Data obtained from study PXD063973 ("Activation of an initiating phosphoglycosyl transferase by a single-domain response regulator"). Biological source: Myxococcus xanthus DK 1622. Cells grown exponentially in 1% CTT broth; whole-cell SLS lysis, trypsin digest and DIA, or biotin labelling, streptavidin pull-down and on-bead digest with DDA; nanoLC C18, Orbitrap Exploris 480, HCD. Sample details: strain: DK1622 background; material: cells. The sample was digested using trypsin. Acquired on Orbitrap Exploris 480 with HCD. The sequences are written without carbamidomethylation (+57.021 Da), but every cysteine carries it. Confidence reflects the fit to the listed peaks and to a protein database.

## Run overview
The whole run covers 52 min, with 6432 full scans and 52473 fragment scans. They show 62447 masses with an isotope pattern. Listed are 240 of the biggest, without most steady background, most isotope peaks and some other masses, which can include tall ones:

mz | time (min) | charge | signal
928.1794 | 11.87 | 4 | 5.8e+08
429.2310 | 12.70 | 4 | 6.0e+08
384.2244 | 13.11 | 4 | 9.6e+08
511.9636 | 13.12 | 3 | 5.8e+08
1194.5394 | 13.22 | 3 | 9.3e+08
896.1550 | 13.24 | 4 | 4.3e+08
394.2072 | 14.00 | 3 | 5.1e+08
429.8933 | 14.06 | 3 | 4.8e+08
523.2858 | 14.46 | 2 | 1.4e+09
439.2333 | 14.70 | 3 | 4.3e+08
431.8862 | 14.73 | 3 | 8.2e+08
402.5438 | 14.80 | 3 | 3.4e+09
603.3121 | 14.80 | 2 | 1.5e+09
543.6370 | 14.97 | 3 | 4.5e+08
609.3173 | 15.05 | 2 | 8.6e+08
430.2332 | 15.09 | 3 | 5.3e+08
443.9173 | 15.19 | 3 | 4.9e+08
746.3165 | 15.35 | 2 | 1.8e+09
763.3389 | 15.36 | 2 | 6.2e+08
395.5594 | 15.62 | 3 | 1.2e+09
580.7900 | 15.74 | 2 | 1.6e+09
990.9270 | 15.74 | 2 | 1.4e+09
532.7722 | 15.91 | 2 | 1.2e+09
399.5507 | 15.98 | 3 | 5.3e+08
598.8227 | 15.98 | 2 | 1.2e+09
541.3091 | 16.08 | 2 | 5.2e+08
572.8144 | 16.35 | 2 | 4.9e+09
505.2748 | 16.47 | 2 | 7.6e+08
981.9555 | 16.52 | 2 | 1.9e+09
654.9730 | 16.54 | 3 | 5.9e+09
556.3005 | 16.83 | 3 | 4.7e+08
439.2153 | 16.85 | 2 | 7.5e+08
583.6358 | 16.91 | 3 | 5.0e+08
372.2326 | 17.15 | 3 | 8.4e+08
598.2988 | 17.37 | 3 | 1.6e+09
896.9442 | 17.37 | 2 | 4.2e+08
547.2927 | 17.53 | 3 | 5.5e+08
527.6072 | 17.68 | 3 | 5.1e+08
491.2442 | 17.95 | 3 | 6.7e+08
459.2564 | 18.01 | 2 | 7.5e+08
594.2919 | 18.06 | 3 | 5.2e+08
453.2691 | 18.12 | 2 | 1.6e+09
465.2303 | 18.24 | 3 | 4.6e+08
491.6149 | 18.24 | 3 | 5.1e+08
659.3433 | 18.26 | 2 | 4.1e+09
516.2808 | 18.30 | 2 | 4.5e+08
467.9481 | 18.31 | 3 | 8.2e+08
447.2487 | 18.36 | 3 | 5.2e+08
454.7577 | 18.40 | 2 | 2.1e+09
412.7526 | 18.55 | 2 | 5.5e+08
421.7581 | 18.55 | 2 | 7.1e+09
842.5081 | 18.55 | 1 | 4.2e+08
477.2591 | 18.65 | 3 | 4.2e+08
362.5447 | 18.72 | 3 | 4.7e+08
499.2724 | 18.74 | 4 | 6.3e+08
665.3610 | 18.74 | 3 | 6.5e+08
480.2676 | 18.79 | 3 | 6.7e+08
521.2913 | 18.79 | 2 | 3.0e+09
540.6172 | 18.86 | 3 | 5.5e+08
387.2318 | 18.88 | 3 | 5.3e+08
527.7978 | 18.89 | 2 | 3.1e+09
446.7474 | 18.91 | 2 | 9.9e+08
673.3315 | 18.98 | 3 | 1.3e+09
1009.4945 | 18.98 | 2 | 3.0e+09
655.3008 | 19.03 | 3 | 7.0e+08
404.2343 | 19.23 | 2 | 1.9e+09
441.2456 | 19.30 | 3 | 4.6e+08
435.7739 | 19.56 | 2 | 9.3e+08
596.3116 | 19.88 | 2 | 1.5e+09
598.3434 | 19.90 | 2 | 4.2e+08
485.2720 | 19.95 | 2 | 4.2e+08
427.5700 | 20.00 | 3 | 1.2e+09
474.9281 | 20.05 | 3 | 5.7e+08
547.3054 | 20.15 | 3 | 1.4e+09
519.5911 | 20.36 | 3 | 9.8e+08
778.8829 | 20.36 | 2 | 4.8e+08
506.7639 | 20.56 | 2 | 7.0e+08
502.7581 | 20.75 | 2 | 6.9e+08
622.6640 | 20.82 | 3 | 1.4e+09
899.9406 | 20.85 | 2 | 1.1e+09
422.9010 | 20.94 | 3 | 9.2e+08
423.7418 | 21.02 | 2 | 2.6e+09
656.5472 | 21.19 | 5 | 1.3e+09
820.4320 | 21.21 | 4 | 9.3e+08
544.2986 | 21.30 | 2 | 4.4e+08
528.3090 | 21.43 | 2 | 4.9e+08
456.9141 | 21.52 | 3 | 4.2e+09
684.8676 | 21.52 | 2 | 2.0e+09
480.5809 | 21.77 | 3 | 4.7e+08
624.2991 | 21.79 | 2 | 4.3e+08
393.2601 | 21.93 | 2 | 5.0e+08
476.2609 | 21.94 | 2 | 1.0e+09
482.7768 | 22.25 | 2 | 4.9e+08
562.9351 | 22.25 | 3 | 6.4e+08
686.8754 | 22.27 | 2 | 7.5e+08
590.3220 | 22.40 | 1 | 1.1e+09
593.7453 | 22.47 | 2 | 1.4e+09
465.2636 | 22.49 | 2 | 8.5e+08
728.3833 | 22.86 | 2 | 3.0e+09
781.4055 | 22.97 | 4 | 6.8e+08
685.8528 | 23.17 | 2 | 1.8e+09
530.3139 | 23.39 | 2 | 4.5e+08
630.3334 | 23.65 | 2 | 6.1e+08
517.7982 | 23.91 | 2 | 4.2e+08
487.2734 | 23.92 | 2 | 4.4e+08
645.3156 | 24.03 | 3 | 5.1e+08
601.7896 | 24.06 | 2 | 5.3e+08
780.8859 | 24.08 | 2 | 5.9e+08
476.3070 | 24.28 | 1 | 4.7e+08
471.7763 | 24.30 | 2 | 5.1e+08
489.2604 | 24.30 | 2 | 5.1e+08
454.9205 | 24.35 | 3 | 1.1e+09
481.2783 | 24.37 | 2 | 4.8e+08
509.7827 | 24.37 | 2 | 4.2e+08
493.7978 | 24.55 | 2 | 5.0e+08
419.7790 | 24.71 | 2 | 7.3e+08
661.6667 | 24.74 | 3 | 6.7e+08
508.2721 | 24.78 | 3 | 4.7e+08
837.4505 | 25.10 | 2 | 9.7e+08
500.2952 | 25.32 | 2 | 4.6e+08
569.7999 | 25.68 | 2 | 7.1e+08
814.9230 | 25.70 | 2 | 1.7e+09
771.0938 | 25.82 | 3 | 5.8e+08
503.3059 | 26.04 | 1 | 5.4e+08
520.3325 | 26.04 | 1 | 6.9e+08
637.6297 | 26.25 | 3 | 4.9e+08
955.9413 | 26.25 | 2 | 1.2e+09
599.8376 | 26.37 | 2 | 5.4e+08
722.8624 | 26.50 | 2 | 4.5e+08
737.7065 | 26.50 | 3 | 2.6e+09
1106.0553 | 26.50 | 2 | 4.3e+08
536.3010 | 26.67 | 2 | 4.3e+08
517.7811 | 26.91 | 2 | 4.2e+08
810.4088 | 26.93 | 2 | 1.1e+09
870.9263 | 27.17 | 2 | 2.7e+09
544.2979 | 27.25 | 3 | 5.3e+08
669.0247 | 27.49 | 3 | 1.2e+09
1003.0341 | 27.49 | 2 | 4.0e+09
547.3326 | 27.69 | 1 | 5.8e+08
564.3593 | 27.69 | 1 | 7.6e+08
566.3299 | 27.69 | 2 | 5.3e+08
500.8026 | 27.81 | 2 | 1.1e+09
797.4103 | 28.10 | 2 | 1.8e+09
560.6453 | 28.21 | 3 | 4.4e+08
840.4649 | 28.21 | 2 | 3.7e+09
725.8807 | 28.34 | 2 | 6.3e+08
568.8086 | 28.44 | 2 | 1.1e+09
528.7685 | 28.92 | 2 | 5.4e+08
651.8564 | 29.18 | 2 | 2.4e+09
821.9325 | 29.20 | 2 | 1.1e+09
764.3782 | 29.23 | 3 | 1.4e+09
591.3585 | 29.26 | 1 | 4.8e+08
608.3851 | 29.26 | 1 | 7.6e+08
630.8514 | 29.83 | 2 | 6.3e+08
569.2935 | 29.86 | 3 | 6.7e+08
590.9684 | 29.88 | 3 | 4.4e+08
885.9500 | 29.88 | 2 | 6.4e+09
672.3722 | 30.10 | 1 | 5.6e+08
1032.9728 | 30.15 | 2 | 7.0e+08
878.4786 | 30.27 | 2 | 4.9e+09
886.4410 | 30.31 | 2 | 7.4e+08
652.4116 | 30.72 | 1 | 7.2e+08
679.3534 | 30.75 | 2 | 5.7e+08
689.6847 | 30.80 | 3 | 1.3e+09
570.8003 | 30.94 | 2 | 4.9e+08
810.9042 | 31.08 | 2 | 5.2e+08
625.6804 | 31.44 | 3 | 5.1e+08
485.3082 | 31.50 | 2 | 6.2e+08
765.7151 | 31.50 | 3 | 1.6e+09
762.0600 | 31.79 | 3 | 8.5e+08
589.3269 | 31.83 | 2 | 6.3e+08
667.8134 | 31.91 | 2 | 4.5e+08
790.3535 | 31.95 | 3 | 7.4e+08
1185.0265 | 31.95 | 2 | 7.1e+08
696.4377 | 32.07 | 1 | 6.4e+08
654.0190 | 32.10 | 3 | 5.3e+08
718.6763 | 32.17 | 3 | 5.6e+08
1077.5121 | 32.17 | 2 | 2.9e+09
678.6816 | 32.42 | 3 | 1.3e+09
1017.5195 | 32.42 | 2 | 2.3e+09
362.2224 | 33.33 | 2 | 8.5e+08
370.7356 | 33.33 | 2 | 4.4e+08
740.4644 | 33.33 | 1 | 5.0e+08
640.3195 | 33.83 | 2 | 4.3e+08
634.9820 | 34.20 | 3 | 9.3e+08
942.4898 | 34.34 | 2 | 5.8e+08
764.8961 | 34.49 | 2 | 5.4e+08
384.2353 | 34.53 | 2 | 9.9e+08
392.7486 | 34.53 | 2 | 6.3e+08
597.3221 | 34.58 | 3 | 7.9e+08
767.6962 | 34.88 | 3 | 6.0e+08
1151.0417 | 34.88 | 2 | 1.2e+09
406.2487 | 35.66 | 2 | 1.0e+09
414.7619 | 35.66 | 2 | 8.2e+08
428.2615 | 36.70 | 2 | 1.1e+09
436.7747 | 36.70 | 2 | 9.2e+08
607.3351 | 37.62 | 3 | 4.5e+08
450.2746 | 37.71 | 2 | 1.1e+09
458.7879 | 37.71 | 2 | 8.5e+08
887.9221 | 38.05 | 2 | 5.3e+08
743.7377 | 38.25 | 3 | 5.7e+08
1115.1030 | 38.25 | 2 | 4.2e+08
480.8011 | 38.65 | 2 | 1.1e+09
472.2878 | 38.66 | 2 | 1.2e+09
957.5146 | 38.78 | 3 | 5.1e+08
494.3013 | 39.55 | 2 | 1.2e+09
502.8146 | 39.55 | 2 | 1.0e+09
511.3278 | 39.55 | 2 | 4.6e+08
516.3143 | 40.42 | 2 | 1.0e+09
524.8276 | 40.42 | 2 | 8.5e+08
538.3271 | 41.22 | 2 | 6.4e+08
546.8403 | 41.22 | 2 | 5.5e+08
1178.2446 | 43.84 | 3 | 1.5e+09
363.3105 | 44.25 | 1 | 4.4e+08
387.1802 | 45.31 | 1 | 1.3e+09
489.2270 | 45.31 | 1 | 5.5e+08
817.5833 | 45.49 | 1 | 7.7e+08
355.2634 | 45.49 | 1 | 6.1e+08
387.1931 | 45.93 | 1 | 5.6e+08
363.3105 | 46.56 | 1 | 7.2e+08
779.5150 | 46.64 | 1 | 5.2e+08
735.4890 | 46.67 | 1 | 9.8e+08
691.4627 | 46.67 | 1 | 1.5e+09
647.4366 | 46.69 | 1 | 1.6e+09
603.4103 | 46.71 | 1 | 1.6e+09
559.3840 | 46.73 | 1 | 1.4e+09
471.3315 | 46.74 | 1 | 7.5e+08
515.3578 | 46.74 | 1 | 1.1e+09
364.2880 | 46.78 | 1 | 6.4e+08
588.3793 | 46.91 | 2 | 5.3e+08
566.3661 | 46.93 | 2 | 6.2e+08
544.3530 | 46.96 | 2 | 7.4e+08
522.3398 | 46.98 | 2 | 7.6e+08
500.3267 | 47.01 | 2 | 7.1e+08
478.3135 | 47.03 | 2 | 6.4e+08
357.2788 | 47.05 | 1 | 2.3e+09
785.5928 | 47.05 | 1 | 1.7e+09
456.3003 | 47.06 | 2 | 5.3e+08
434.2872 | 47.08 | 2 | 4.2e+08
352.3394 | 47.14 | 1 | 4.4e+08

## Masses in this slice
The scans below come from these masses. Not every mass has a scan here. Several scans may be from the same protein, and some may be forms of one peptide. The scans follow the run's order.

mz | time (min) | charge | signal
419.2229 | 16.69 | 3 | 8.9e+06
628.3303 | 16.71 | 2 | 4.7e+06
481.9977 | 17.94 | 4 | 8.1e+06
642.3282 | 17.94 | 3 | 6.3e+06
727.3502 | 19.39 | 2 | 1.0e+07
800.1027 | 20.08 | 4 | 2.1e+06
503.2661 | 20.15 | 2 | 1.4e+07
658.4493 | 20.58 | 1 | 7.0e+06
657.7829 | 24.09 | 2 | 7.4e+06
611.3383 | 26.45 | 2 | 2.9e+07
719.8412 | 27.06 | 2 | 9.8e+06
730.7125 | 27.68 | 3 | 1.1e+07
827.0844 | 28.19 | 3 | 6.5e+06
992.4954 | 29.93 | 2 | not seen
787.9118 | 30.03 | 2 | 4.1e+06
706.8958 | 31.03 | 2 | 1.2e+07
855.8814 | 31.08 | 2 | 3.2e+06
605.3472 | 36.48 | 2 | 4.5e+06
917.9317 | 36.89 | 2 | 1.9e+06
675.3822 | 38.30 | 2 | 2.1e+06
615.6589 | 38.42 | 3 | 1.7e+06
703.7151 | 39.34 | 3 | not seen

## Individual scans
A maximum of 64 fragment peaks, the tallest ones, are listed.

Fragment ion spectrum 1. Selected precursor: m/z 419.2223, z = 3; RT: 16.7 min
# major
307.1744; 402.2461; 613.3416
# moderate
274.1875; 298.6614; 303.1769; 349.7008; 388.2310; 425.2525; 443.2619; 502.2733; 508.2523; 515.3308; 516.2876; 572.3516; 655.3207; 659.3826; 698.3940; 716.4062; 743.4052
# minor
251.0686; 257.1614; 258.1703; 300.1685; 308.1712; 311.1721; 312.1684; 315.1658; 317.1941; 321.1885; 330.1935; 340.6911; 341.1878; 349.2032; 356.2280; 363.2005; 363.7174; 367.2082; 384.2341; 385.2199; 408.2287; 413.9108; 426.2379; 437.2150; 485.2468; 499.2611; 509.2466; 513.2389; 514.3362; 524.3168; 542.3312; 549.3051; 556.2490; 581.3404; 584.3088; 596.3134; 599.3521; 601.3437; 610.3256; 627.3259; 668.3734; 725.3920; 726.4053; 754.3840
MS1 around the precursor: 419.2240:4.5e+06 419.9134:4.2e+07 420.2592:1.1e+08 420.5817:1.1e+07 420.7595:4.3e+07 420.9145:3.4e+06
Sequence: AHVEAFVNAAAR
Est. probability: 0.90
Source protein: Lipoprotein (MXAN_2837, Q1D8H5)
Peak labels:
317.19: y3
388.23: y4
502.27: y5
601.34: y6
308.17: b3
437.22: b4
508.25: b5
655.32: b6
754.38: b7
300.17: y3-NH3
485.25: y5-NH3
627.33: a6

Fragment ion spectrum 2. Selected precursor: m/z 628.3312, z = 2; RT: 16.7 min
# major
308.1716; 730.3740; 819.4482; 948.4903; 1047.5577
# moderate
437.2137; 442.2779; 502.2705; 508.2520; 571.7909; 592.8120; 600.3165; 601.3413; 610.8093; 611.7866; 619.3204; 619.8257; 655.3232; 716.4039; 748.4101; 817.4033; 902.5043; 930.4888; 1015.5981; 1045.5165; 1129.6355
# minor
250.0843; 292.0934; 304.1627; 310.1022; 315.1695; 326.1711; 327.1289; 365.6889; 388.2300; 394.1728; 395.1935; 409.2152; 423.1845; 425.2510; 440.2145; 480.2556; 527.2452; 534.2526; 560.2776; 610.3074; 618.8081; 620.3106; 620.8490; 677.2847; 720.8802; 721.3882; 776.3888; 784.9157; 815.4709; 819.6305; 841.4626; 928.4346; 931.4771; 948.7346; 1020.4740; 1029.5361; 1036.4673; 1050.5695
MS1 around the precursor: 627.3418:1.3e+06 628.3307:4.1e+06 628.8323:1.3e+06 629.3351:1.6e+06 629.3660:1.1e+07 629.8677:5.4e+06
The same neutral mass as scan 1, in a different charge state and at about the same time. Recurring here: scan 1's b3, b4, b5, b6, y4, y5 and y6.
Sequence: AHVEAFVNAAAR
Est. probability: 0.99
Source protein: Lipoprotein (MXAN_2837, Q1D8H5)
Peak labels:
388.23: y4
502.27: y5
601.34: y6
748.41: y7
819.45: y8
948.49: y9
1047.56: y10
592.81: y11^2+
308.17: b3
437.21: b4
508.25: b5
655.32: b6
480.26: a5
619.32: precursor-H2O^2+

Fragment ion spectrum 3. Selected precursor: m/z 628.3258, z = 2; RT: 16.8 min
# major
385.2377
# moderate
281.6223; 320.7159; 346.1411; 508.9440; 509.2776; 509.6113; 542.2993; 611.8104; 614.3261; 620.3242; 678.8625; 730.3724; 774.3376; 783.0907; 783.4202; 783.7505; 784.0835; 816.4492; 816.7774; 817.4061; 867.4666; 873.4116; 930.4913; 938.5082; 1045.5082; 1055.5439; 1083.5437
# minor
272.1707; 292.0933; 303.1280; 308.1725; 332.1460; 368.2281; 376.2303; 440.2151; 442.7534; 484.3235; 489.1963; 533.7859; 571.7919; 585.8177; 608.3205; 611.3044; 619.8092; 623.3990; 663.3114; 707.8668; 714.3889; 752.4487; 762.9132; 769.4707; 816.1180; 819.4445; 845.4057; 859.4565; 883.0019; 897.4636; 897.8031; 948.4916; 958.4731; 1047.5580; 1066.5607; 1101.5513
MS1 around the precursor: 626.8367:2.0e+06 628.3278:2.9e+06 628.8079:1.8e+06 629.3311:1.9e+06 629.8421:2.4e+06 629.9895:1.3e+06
Same precursor as scan 2 and at about the same time. Recurring here: that scan's b3, y8, y9 and y10.
Sequence: AHVEAFVNAAAR
Est. probability: 0.90
Source protein: Lipoprotein (MXAN_2837, Q1D8H5)
Peak labels:
819.44: y8
948.49: y9
1047.56: y10
308.17: b3
930.49: y9-H2O
619.81: precursor-NH3^2+

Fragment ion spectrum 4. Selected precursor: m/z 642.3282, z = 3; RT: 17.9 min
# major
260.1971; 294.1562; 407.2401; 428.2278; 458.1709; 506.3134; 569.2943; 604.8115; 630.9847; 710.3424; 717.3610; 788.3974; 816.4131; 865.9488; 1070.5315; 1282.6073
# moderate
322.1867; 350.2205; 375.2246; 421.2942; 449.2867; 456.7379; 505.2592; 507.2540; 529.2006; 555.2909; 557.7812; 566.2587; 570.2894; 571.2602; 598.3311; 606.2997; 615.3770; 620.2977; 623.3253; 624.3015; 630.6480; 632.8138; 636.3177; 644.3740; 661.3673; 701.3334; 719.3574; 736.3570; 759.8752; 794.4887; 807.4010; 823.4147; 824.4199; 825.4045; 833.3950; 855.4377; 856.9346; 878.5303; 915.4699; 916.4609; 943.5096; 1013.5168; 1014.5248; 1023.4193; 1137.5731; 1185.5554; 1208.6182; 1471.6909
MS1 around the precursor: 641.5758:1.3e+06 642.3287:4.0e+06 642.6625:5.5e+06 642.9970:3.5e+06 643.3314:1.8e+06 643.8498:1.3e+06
Sequence: GHVIVHPDGPQAPNMDLK
Est. probability: 0.99
Source protein: Biosynthetic arginine decarboxylase (speA, Q1D8R4)
Peak labels:
260.20: y2
375.22: y3
717.36: y6
788.40: y7
916.46: y8
1013.52: y9
507.25: y9^2+
1070.53: y10
1185.56: y11
1282.61: y12
710.34: y13^2+
759.88: y14^2+
816.41: y15^2+
865.95: y16^2+
623.33: y17^3+
294.16: b3
407.24: b4
506.31: b5
322.19: b6^2+
855.44: b8
428.23: b8^2+
456.74: b9^2+
505.26: b10^2+
1137.57: b11
569.29: b11^2+
1208.62: b12
604.81: b12^2+
833.40: b16^2+
701.33: y13-H2O^2+
807.40: y15-H2O^2+
856.93: y16-H2O^2+
636.32: precursor-H2O^3+
350.22: int HVI
449.29: int HVIV
458.17: int PNMD
566.26: int PDGPQA

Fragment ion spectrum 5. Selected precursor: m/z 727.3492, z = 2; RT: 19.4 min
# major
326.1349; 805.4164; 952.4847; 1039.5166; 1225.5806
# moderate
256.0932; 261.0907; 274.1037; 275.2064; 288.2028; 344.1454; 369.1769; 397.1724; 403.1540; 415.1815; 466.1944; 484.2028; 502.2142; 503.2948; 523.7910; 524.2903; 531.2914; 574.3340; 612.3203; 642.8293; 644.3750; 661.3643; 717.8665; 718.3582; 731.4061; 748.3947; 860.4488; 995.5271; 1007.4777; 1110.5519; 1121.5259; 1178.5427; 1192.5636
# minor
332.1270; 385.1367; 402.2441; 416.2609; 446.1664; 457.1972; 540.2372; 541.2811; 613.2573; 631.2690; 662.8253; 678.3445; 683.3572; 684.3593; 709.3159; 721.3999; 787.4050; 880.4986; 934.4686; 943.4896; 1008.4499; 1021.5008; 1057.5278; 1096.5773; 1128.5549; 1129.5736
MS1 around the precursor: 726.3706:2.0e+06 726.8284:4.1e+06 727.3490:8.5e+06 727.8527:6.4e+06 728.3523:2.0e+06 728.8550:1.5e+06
Sequence: EVDASFGSSASQLR
Est. probability: 0.99
Source protein: Biosynthetic arginine decarboxylase (speA, Q1D8R4)
Peak labels:
288.20: y2
416.26: y3
503.29: y4
574.33: y5
661.36: y6
748.39: y7
805.42: y8
952.48: y9
1039.52: y10
1110.55: y11
1225.58: y12
662.83: y13^2+
344.15: b3
415.18: b4
502.21: b5
787.41: y8-H2O
934.47: y9-H2O
1021.50: y10-H2O
326.13: b3-H2O
397.17: b4-H2O
484.20: b5-H2O
631.27: b6-H2O
256.09: int DAS-H2O
274.10: int DAS

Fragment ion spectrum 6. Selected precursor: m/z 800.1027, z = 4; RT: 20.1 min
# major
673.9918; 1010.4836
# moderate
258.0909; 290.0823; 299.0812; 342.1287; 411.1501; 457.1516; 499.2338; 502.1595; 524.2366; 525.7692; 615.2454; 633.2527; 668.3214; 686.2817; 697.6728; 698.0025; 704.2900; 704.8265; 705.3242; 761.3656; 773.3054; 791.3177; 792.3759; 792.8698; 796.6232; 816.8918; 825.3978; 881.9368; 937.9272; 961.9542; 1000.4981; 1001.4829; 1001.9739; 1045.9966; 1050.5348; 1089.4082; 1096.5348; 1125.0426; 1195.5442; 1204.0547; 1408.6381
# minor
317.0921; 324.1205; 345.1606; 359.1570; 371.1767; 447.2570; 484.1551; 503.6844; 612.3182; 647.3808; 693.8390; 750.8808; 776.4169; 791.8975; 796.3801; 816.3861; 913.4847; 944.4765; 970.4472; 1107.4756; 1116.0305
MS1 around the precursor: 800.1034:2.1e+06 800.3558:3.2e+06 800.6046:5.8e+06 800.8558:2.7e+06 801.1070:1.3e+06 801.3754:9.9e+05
Sequence: no peptide assigned

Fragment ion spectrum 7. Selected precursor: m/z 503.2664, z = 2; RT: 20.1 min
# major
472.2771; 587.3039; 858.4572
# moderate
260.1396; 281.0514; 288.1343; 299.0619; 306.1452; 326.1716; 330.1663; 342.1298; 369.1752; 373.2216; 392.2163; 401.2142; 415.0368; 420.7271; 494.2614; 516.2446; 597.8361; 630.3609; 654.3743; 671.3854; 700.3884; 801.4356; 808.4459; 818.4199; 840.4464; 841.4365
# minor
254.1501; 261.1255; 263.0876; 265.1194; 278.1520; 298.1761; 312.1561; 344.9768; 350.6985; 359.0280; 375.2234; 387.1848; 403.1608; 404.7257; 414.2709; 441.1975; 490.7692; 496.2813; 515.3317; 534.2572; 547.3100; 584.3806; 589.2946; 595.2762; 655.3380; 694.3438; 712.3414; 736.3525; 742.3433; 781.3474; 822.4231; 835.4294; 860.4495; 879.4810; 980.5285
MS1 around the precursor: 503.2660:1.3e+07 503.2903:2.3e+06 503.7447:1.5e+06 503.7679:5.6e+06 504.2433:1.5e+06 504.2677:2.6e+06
Sequence: FGTLDPEVK
Est. probability: 0.99
Source protein: Lipoprotein (MXAN_2837, Q1D8H5)
Peak labels:
375.22: y3
472.28: y4
587.30: y5
700.39: y6
350.70: y6^2+
801.44: y7
858.46: y8
306.15: b3
534.26: b5
392.22: y7-H2O^2+
840.45: y8-H2O
841.44: y8-NH3
420.73: y8-H2O^2+
288.13: b3-H2O
516.24: b5-H2O
742.34: b7-H2O
278.15: a3
494.26: precursor-H2O^2+
312.16: int TLD-H2O
326.17: int LDP
330.17: int TLD
342.13: int DPE
387.18: int GTLD
441.20: int DPEV

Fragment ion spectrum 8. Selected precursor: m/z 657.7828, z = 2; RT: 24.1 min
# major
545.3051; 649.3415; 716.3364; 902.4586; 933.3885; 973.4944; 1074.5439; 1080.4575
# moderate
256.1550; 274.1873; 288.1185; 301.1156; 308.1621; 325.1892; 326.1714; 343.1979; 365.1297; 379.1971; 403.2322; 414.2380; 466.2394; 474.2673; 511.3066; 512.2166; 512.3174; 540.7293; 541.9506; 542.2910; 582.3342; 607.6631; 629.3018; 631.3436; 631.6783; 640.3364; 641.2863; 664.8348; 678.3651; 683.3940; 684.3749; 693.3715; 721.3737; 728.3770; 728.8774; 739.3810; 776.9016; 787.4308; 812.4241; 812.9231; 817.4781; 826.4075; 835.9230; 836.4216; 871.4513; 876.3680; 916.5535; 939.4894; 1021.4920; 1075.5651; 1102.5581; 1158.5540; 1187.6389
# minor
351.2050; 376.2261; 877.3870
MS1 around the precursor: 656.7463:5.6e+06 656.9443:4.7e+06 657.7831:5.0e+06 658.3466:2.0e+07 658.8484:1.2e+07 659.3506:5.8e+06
Sequence: SFFGCSYGYAR
Est. probability: 0.99
Source protein: Lipoprotein (MXAN_2837, Q1D8H5)
Peak labels:
466.24: y4
629.30: y5
716.34: y6
876.37: y7
933.39: y8
1080.46: y9
540.73: y9^2+
365.13: int FGC
Further peaks fit a co-eluting peptide: QLTADELAAEVR [z=2] - y2 274.19, b3 343.20, y3 403.23, b4 414.24, y4 474.27, y5 545.31, y7 787.43, y8 902.46, y9 973.49, y10 1074.54

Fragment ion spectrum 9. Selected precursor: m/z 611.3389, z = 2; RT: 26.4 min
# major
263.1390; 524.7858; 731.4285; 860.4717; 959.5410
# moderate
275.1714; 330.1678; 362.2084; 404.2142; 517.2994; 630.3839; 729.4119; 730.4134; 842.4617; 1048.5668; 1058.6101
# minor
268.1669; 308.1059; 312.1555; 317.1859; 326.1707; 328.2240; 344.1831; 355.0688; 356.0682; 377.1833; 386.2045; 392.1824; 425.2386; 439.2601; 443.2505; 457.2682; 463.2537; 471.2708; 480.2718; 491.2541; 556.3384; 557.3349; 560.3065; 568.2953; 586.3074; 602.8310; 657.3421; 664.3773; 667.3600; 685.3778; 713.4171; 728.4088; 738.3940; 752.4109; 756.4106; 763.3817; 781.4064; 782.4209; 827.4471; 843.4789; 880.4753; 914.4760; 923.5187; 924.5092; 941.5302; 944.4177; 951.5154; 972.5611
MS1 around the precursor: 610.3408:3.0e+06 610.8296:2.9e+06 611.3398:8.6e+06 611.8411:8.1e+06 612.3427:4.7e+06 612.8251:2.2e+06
Sequence: YVVETLIEAGK
Est. probability: 0.99
Source protein: Biosynthetic arginine decarboxylase (speA, Q1D8R4)
Peak labels:
275.17: y3
404.21: y4
517.30: y5
630.38: y6
731.43: y7
860.47: y8
959.54: y9
480.27: y9^2+
1058.61: y10
263.14: b2
362.21: b3
491.25: b4
386.20: y4-H2O
713.42: y7-H2O
842.46: y8-H2O
941.53: y9-H2O
471.27: y9-H2O^2+
463.25: a4
602.83: precursor-NH3^2+
312.16: int VET-H2O
326.17: int ETL-H2O
328.22: int TLI
330.17: int VET
344.18: int ETL
443.25: int VETL
457.27: int ETLI

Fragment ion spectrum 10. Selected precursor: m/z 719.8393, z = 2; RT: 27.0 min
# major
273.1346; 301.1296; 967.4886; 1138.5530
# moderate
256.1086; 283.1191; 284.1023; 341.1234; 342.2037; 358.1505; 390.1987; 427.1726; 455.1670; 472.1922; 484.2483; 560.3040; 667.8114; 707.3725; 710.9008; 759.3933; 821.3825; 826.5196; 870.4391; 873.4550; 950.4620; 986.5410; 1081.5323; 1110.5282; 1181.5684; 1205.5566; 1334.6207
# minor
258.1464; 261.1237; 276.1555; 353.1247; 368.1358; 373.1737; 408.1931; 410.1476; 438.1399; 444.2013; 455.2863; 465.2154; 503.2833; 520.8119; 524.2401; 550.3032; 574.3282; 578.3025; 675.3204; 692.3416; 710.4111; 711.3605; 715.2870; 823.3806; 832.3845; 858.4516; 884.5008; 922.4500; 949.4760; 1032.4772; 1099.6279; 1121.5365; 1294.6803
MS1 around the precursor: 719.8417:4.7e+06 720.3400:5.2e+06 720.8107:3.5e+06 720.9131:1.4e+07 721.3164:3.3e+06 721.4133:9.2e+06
Sequence: NWGNPYFGINEK
Est. probability: 0.99
Source protein: Biosynthetic arginine decarboxylase (speA, Q1D8R4)
Peak labels:
276.16: y2
390.20: y3
503.28: y4
560.30: y5
707.37: y6
870.44: y7
967.49: y8
484.25: y8^2+
1081.53: y9
1138.55: y10
301.13: b2
358.15: b3
472.19: b4
258.15: y2-H2O
373.17: y3-NH3
949.48: y8-H2O
950.46: y8-NH3
1121.54: y10-NH3
283.12: b2-H2O
284.10: b2-NH3
341.12: b3-NH3
455.17: b4-NH3
715.29: b6-NH3
273.13: a2
444.20: a4
261.12: int PY
408.19: int PYF
465.22: int PYFG
692.34: int PYFGIN

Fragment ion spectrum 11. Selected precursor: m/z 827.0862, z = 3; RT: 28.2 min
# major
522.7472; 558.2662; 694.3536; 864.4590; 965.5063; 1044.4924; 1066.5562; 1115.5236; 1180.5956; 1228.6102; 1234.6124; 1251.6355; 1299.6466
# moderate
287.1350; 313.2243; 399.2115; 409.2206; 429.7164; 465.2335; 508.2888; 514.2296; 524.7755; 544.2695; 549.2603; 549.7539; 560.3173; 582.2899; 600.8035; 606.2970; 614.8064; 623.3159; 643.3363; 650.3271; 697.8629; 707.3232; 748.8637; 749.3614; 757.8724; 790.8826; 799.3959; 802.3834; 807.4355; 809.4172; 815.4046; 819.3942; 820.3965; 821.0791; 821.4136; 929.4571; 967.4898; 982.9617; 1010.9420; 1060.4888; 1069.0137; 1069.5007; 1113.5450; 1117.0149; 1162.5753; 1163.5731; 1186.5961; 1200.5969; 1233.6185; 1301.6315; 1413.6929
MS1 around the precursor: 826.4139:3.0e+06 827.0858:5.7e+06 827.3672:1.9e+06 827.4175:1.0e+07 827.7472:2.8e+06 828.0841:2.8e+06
Sequence: NQRPFTNADAIANTTGIADVSFR
Est. probability: 0.99
Source protein: Lipoprotein (MXAN_2837, Q1D8H5)
Peak labels:
409.22: y3
508.29: y4
623.32: y5
694.35: y6
807.44: y7
864.46: y8
965.51: y9
1066.56: y10
1180.60: y11
1251.64: y12
399.21: b3
643.34: b5
429.72: b7^2+
929.46: b8
465.23: b8^2+
1044.49: b9
522.75: b9^2+
1115.52: b10
558.27: b10^2+
1228.61: b11
614.81: b11^2+
1299.65: b12
650.33: b12^2+
1413.69: b13
757.87: b14^2+
524.78: y10-H2O^2+
1163.57: y11-NH3
582.29: y11-NH3^2+
1233.62: y12-H2O
1234.61: y12-NH3
514.23: b9-NH3^2+
549.26: b10-H2O^2+
549.75: b10-NH3^2+
748.86: b14-H2O^2+
749.36: b14-NH3^2+
799.40: b15-H2O^2+
821.08: precursor-H2O^3+
821.41: precursor-NH3^3+
287.14: int TNA

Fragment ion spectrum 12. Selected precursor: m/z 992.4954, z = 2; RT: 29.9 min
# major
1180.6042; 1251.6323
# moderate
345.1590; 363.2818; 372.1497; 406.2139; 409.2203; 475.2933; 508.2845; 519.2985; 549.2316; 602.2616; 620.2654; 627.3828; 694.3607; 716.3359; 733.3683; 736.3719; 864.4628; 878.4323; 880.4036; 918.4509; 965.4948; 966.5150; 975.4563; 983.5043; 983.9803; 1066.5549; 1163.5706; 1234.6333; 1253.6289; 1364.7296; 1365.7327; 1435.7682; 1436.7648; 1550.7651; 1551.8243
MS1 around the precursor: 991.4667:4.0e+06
Relative to scan 11, the neutral mass is about 495.26 Da lighter. Shared peaks include that scan's y3, y4, y6, y8, y9, y10, y11 and y12. Moved by the same mass: that scan's b9 to 549.23 (b5 here), b10 to 620.27 (b6 here).
Sequence: FTNADAIANTTGIADVSFR
Est. probability: 0.99
Source protein: Lipoprotein (MXAN_2837, Q1D8H5)
Peak labels:
409.22: y3
508.28: y4
694.36: y6
864.46: y8
965.49: y9
1066.55: y10
1180.60: y11
1251.63: y12
1364.73: y13
1435.77: y14
1550.77: y15
549.23: b5
620.27: b6
1163.57: y11-NH3
345.16: b3-H2O
602.26: b6-H2O
716.34: b7-NH3
983.50: precursor-H2O^2+
983.98: precursor-NH3^2+
372.15: int NADA
1365.73: y13 isotope
1436.76: y14 isotope

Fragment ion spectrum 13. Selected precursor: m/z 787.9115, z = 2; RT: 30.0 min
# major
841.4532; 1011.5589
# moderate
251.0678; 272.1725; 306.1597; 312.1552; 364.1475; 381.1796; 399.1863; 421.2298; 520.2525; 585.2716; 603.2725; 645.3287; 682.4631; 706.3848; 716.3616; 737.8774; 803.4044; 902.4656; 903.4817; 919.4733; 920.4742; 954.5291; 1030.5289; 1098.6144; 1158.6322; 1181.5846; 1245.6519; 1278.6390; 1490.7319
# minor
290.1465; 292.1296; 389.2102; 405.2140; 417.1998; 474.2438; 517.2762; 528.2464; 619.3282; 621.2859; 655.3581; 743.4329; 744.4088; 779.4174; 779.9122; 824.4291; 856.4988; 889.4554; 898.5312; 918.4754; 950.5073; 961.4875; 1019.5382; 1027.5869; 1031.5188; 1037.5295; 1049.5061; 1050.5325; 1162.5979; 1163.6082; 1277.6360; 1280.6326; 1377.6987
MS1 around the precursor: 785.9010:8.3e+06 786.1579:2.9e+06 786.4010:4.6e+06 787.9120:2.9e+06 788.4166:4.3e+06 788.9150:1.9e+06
Sequence: ESLSFGLPVQQVDR
Est. probability: 0.99
Source protein: NAD+ kinase (MXAN_6541, Q1CY60)
Peak labels:
290.15: y2
389.21: y3
517.28: y4
645.33: y5
744.41: y6
841.45: y7
421.23: y7^2+
954.53: y8
1011.56: y9
1158.63: y10
1245.65: y11
417.20: b4
621.29: b6
824.43: y7-NH3
312.16: b3-H2O
399.19: b4-H2O
603.27: b6-H2O
716.36: b7-H2O
292.13: int SFG
405.21: int LSFG
Further peaks fit a co-eluting peptide: AHVVADLPFMSYQVSNQEAVR [z=3] - b7 706.38, y7 803.40, y8 902.47, b9 950.51, y9 1030.53

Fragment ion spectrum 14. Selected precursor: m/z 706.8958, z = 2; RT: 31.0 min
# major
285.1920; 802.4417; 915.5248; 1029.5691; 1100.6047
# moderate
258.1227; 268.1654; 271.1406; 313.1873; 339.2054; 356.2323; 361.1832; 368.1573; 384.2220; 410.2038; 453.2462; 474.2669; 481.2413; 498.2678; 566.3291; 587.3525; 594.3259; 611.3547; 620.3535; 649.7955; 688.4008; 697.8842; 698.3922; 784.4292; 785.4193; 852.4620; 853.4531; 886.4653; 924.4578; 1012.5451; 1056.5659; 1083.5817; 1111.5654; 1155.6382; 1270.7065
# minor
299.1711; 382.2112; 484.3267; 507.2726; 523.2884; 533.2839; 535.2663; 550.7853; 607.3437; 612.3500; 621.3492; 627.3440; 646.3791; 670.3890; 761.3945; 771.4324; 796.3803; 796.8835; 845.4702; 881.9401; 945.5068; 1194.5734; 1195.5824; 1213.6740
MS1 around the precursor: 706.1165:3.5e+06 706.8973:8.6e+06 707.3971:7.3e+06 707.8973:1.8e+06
Sequence: AAGLANLNTLIEGR
Est. probability: 0.99
Source protein: Lipoprotein (MXAN_2837, Q1D8H5)
Peak labels:
361.18: y3
474.27: y4
587.35: y5
688.40: y6
802.44: y7
915.52: y8
1029.57: y9
1100.60: y10
607.34: y11^2+
1270.71: y12
313.19: b4
384.22: b5
498.27: b6
611.35: b7
670.39: y6-H2O
784.43: y7-H2O
785.42: y7-NH3
1012.55: y9-NH3
1083.58: y10-NH3
627.34: y12-NH3^2+
481.24: b6-NH3
594.33: b7-NH3
285.19: a4
356.23: a5
697.88: precursor-H2O^2+
299.17: int LAN
698.39: precursor-H2O^2+ isotope

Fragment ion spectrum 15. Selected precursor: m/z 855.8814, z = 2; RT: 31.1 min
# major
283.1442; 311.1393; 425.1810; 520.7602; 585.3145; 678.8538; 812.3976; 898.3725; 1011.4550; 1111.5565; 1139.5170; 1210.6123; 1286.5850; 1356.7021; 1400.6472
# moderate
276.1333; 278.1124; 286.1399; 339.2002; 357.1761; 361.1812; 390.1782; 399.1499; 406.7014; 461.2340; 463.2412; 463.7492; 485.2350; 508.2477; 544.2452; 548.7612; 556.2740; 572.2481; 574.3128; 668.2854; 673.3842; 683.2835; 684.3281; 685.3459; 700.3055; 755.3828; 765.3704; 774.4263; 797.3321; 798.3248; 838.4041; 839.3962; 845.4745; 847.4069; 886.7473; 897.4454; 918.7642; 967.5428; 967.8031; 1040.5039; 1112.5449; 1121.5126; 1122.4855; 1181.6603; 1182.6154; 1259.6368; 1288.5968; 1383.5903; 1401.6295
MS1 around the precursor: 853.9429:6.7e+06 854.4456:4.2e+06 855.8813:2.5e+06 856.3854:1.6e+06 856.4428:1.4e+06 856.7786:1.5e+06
Sequence: FYNFQITECFGER
Est. probability: 0.99
Source protein: Lipoprotein (MXAN_2837, Q1D8H5)
Peak labels:
361.18: y3
508.25: y4
668.29: y5
797.33: y6
898.37: y7
1011.46: y8
1139.52: y9
1286.59: y10
1400.65: y11
311.14: b2
425.18: b3
572.25: b4
700.31: b5
1121.51: y9-H2O
1122.49: y9-NH3
1383.59: y11-NH3
683.28: b5-NH3
283.14: a2
276.13: int FQ
278.11: int YN
390.18: int NFQ

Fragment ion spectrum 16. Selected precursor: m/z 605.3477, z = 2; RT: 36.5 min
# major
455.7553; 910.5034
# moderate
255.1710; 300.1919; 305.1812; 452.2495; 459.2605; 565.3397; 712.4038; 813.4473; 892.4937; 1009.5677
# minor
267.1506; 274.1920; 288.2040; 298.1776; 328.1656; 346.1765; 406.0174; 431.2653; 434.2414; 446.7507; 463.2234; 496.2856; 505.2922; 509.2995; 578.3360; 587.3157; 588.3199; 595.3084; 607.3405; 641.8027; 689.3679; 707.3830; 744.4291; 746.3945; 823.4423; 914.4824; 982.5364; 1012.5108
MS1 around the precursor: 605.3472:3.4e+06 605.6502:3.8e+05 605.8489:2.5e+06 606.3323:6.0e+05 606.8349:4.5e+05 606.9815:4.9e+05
Sequence: SLVPTFLFTGK
Est. probability: 0.99
Source protein: NAD+ kinase (MXAN_6541, Q1CY60)
Peak labels:
305.18: y3
452.25: y4
565.34: y5
712.40: y6
813.45: y7
910.50: y8
455.76: y8^2+
1009.57: y9
505.29: y9^2+
300.19: b3
434.24: y4-H2O
892.49: y8-H2O
446.75: y8-H2O^2+
496.29: y9-H2O^2+
298.18: int VPT
328.17: int PTF-H2O
346.18: int PTF
459.26: int PTFL

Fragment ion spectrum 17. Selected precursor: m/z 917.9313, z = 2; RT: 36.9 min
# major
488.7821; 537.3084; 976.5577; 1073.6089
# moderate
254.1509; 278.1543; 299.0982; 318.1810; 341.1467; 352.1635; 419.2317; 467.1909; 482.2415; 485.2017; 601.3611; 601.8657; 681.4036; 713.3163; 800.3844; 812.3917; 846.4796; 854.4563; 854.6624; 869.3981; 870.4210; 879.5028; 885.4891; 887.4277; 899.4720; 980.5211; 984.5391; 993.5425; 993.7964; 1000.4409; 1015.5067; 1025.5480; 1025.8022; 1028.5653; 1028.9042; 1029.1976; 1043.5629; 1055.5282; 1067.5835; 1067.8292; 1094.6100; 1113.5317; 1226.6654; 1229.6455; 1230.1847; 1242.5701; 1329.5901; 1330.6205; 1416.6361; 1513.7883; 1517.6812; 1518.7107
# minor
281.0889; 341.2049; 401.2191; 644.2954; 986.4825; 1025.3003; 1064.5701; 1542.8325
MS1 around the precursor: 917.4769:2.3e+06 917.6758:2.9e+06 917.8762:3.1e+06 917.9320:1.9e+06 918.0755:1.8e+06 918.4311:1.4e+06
Sequence: FGLTSSELMNCIGFMK
Est. probability: 0.99
Source protein: Biosynthetic arginine decarboxylase (speA, Q1D8R4)
Peak labels:
278.15: y2
482.24: y4
869.40: y7
1000.44: y8
1113.53: y9
1242.57: y10
1329.59: y11
1416.64: y12
1517.68: y13
318.18: b3
419.23: b4
401.22: b4-H2O

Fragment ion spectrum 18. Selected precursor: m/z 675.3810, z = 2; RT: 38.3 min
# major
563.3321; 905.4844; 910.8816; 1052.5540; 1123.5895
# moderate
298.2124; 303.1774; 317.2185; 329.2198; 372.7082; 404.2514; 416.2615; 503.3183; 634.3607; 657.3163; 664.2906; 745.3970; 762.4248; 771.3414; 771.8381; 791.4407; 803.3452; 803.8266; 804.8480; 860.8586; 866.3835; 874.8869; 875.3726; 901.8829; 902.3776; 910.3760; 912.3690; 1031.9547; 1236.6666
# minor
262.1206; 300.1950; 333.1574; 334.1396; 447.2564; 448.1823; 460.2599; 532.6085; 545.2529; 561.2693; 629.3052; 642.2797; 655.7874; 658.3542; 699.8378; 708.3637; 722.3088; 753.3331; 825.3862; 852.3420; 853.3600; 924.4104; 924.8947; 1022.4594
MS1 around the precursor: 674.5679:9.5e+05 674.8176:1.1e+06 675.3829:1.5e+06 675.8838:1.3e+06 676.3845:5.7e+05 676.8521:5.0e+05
Sequence: LLAFNDLFIGAR
Est. probability: 0.99
Source protein: NAD+ kinase (MXAN_6541, Q1CY60)
Peak labels:
303.18: y3
416.26: y4
563.33: y5
791.44: y7
905.48: y8
1052.55: y9
1123.59: y10
1236.67: y11
298.21: b3
262.12: int FN
333.16: int AFN
448.18: int AFND

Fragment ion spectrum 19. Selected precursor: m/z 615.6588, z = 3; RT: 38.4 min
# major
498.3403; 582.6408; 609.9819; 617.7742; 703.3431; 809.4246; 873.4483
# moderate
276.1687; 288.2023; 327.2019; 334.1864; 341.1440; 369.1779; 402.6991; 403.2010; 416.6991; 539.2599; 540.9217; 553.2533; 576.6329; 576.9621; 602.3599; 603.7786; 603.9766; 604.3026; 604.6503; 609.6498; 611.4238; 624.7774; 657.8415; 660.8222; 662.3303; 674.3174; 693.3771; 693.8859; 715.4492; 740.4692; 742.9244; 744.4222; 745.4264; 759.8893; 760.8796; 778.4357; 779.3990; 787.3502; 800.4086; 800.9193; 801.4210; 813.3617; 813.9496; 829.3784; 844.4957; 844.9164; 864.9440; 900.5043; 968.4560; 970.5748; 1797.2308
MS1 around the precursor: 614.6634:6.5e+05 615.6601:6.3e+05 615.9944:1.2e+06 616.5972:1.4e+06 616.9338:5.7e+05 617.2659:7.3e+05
Sequence: none found

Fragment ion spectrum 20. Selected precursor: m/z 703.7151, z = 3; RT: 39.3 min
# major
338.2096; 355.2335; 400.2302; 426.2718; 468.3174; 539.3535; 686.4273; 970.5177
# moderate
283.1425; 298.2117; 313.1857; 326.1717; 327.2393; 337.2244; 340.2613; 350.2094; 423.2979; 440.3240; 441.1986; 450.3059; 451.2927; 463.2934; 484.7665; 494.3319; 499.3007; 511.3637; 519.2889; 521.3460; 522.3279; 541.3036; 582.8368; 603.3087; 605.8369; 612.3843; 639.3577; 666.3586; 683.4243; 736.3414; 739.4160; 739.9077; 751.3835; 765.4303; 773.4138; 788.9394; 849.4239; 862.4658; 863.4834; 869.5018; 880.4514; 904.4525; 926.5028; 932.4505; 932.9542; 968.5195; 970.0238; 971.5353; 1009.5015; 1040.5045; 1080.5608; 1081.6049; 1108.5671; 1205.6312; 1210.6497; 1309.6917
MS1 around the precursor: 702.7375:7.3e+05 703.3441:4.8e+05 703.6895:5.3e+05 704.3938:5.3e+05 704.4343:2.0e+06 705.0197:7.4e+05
Sequence: AVSQFVSLADISSVALVGPAR + a sodium ion in place of a proton (+21.982 Da) (site open)
Est. probability: 0.90
Source protein: Lipoprotein (MXAN_2837, Q1D8H5)
Peak labels:
400.23: y4
499.30: y5
612.38: y6
683.42: y7
788.94: y16^2+
862.47: y17^2+
926.50: y18^2+
970.02: y19^2+
1040.50: b10
970.52: y19^2+ isotope

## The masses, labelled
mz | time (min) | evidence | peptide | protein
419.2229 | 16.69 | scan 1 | AHVEAFVNAAAR | Lipoprotein (Q1D8H5)
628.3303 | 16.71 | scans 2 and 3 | AHVEAFVNAAAR | Lipoprotein (Q1D8H5)
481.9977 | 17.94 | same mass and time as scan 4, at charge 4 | GHVIVHPDGPQAPNMDLK | speA
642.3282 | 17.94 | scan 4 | GHVIVHPDGPQAPNMDLK | speA
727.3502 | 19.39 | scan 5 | EVDASFGSSASQLR | speA
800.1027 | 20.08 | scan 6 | unlabelled | -
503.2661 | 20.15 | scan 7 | FGTLDPEVK | Lipoprotein (Q1D8H5)
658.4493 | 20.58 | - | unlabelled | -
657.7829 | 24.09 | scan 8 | SFFGCSYGYAR | Lipoprotein (Q1D8H5)
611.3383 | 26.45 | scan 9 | YVVETLIEAGK | speA
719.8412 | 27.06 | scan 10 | NWGNPYFGINEK | speA
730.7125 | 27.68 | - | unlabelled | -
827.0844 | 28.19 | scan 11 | NQRPFTNADAIANTTGIADVSFR | Lipoprotein (Q1D8H5)
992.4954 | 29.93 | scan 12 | FTNADAIANTTGIADVSFR | Lipoprotein (Q1D8H5)
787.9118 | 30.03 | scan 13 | ESLSFGLPVQQVDR | NAD+ kinase (Q1CY60)
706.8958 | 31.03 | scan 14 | AAGLANLNTLIEGR | Lipoprotein (Q1D8H5)
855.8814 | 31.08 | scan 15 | FYNFQITECFGER | Lipoprotein (Q1D8H5)
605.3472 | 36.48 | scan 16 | SLVPTFLFTGK | NAD+ kinase (Q1CY60)
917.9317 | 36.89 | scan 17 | FGLTSSELMNCIGFMK | speA
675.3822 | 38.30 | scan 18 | LLAFNDLFIGAR | NAD+ kinase (Q1CY60)
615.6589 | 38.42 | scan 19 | unlabelled | -
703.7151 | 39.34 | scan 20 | AVSQFVSLADISSVALVGPAR, carrying a sodium ion in place of a proton (+21.982 Da) at an undetermined site | Lipoprotein (Q1D8H5)

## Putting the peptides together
- Scans 1, 2, 3, 7, 8, 11, 12, 14, 15 and 20: 8 peptides of Lipoprotein (MXAN_2837, Q1D8H5). These scans cover residues 81-101, 164-186, 231-243 and 265-310 of its 338 residues.
- Scans 4, 5, 9, 10 and 17: 5 peptides of Biosynthetic arginine decarboxylase (speA, Q1D8R4). These scans cover residues 43-72, 132-142, 244-259 and 658-671 of its 696 residues.
- Scans 13, 16 and 18: 3 peptides of NAD+ kinase (MXAN_6541, Q1CY60). These scans cover residues 57-81 and 157-168 of its 306 residues.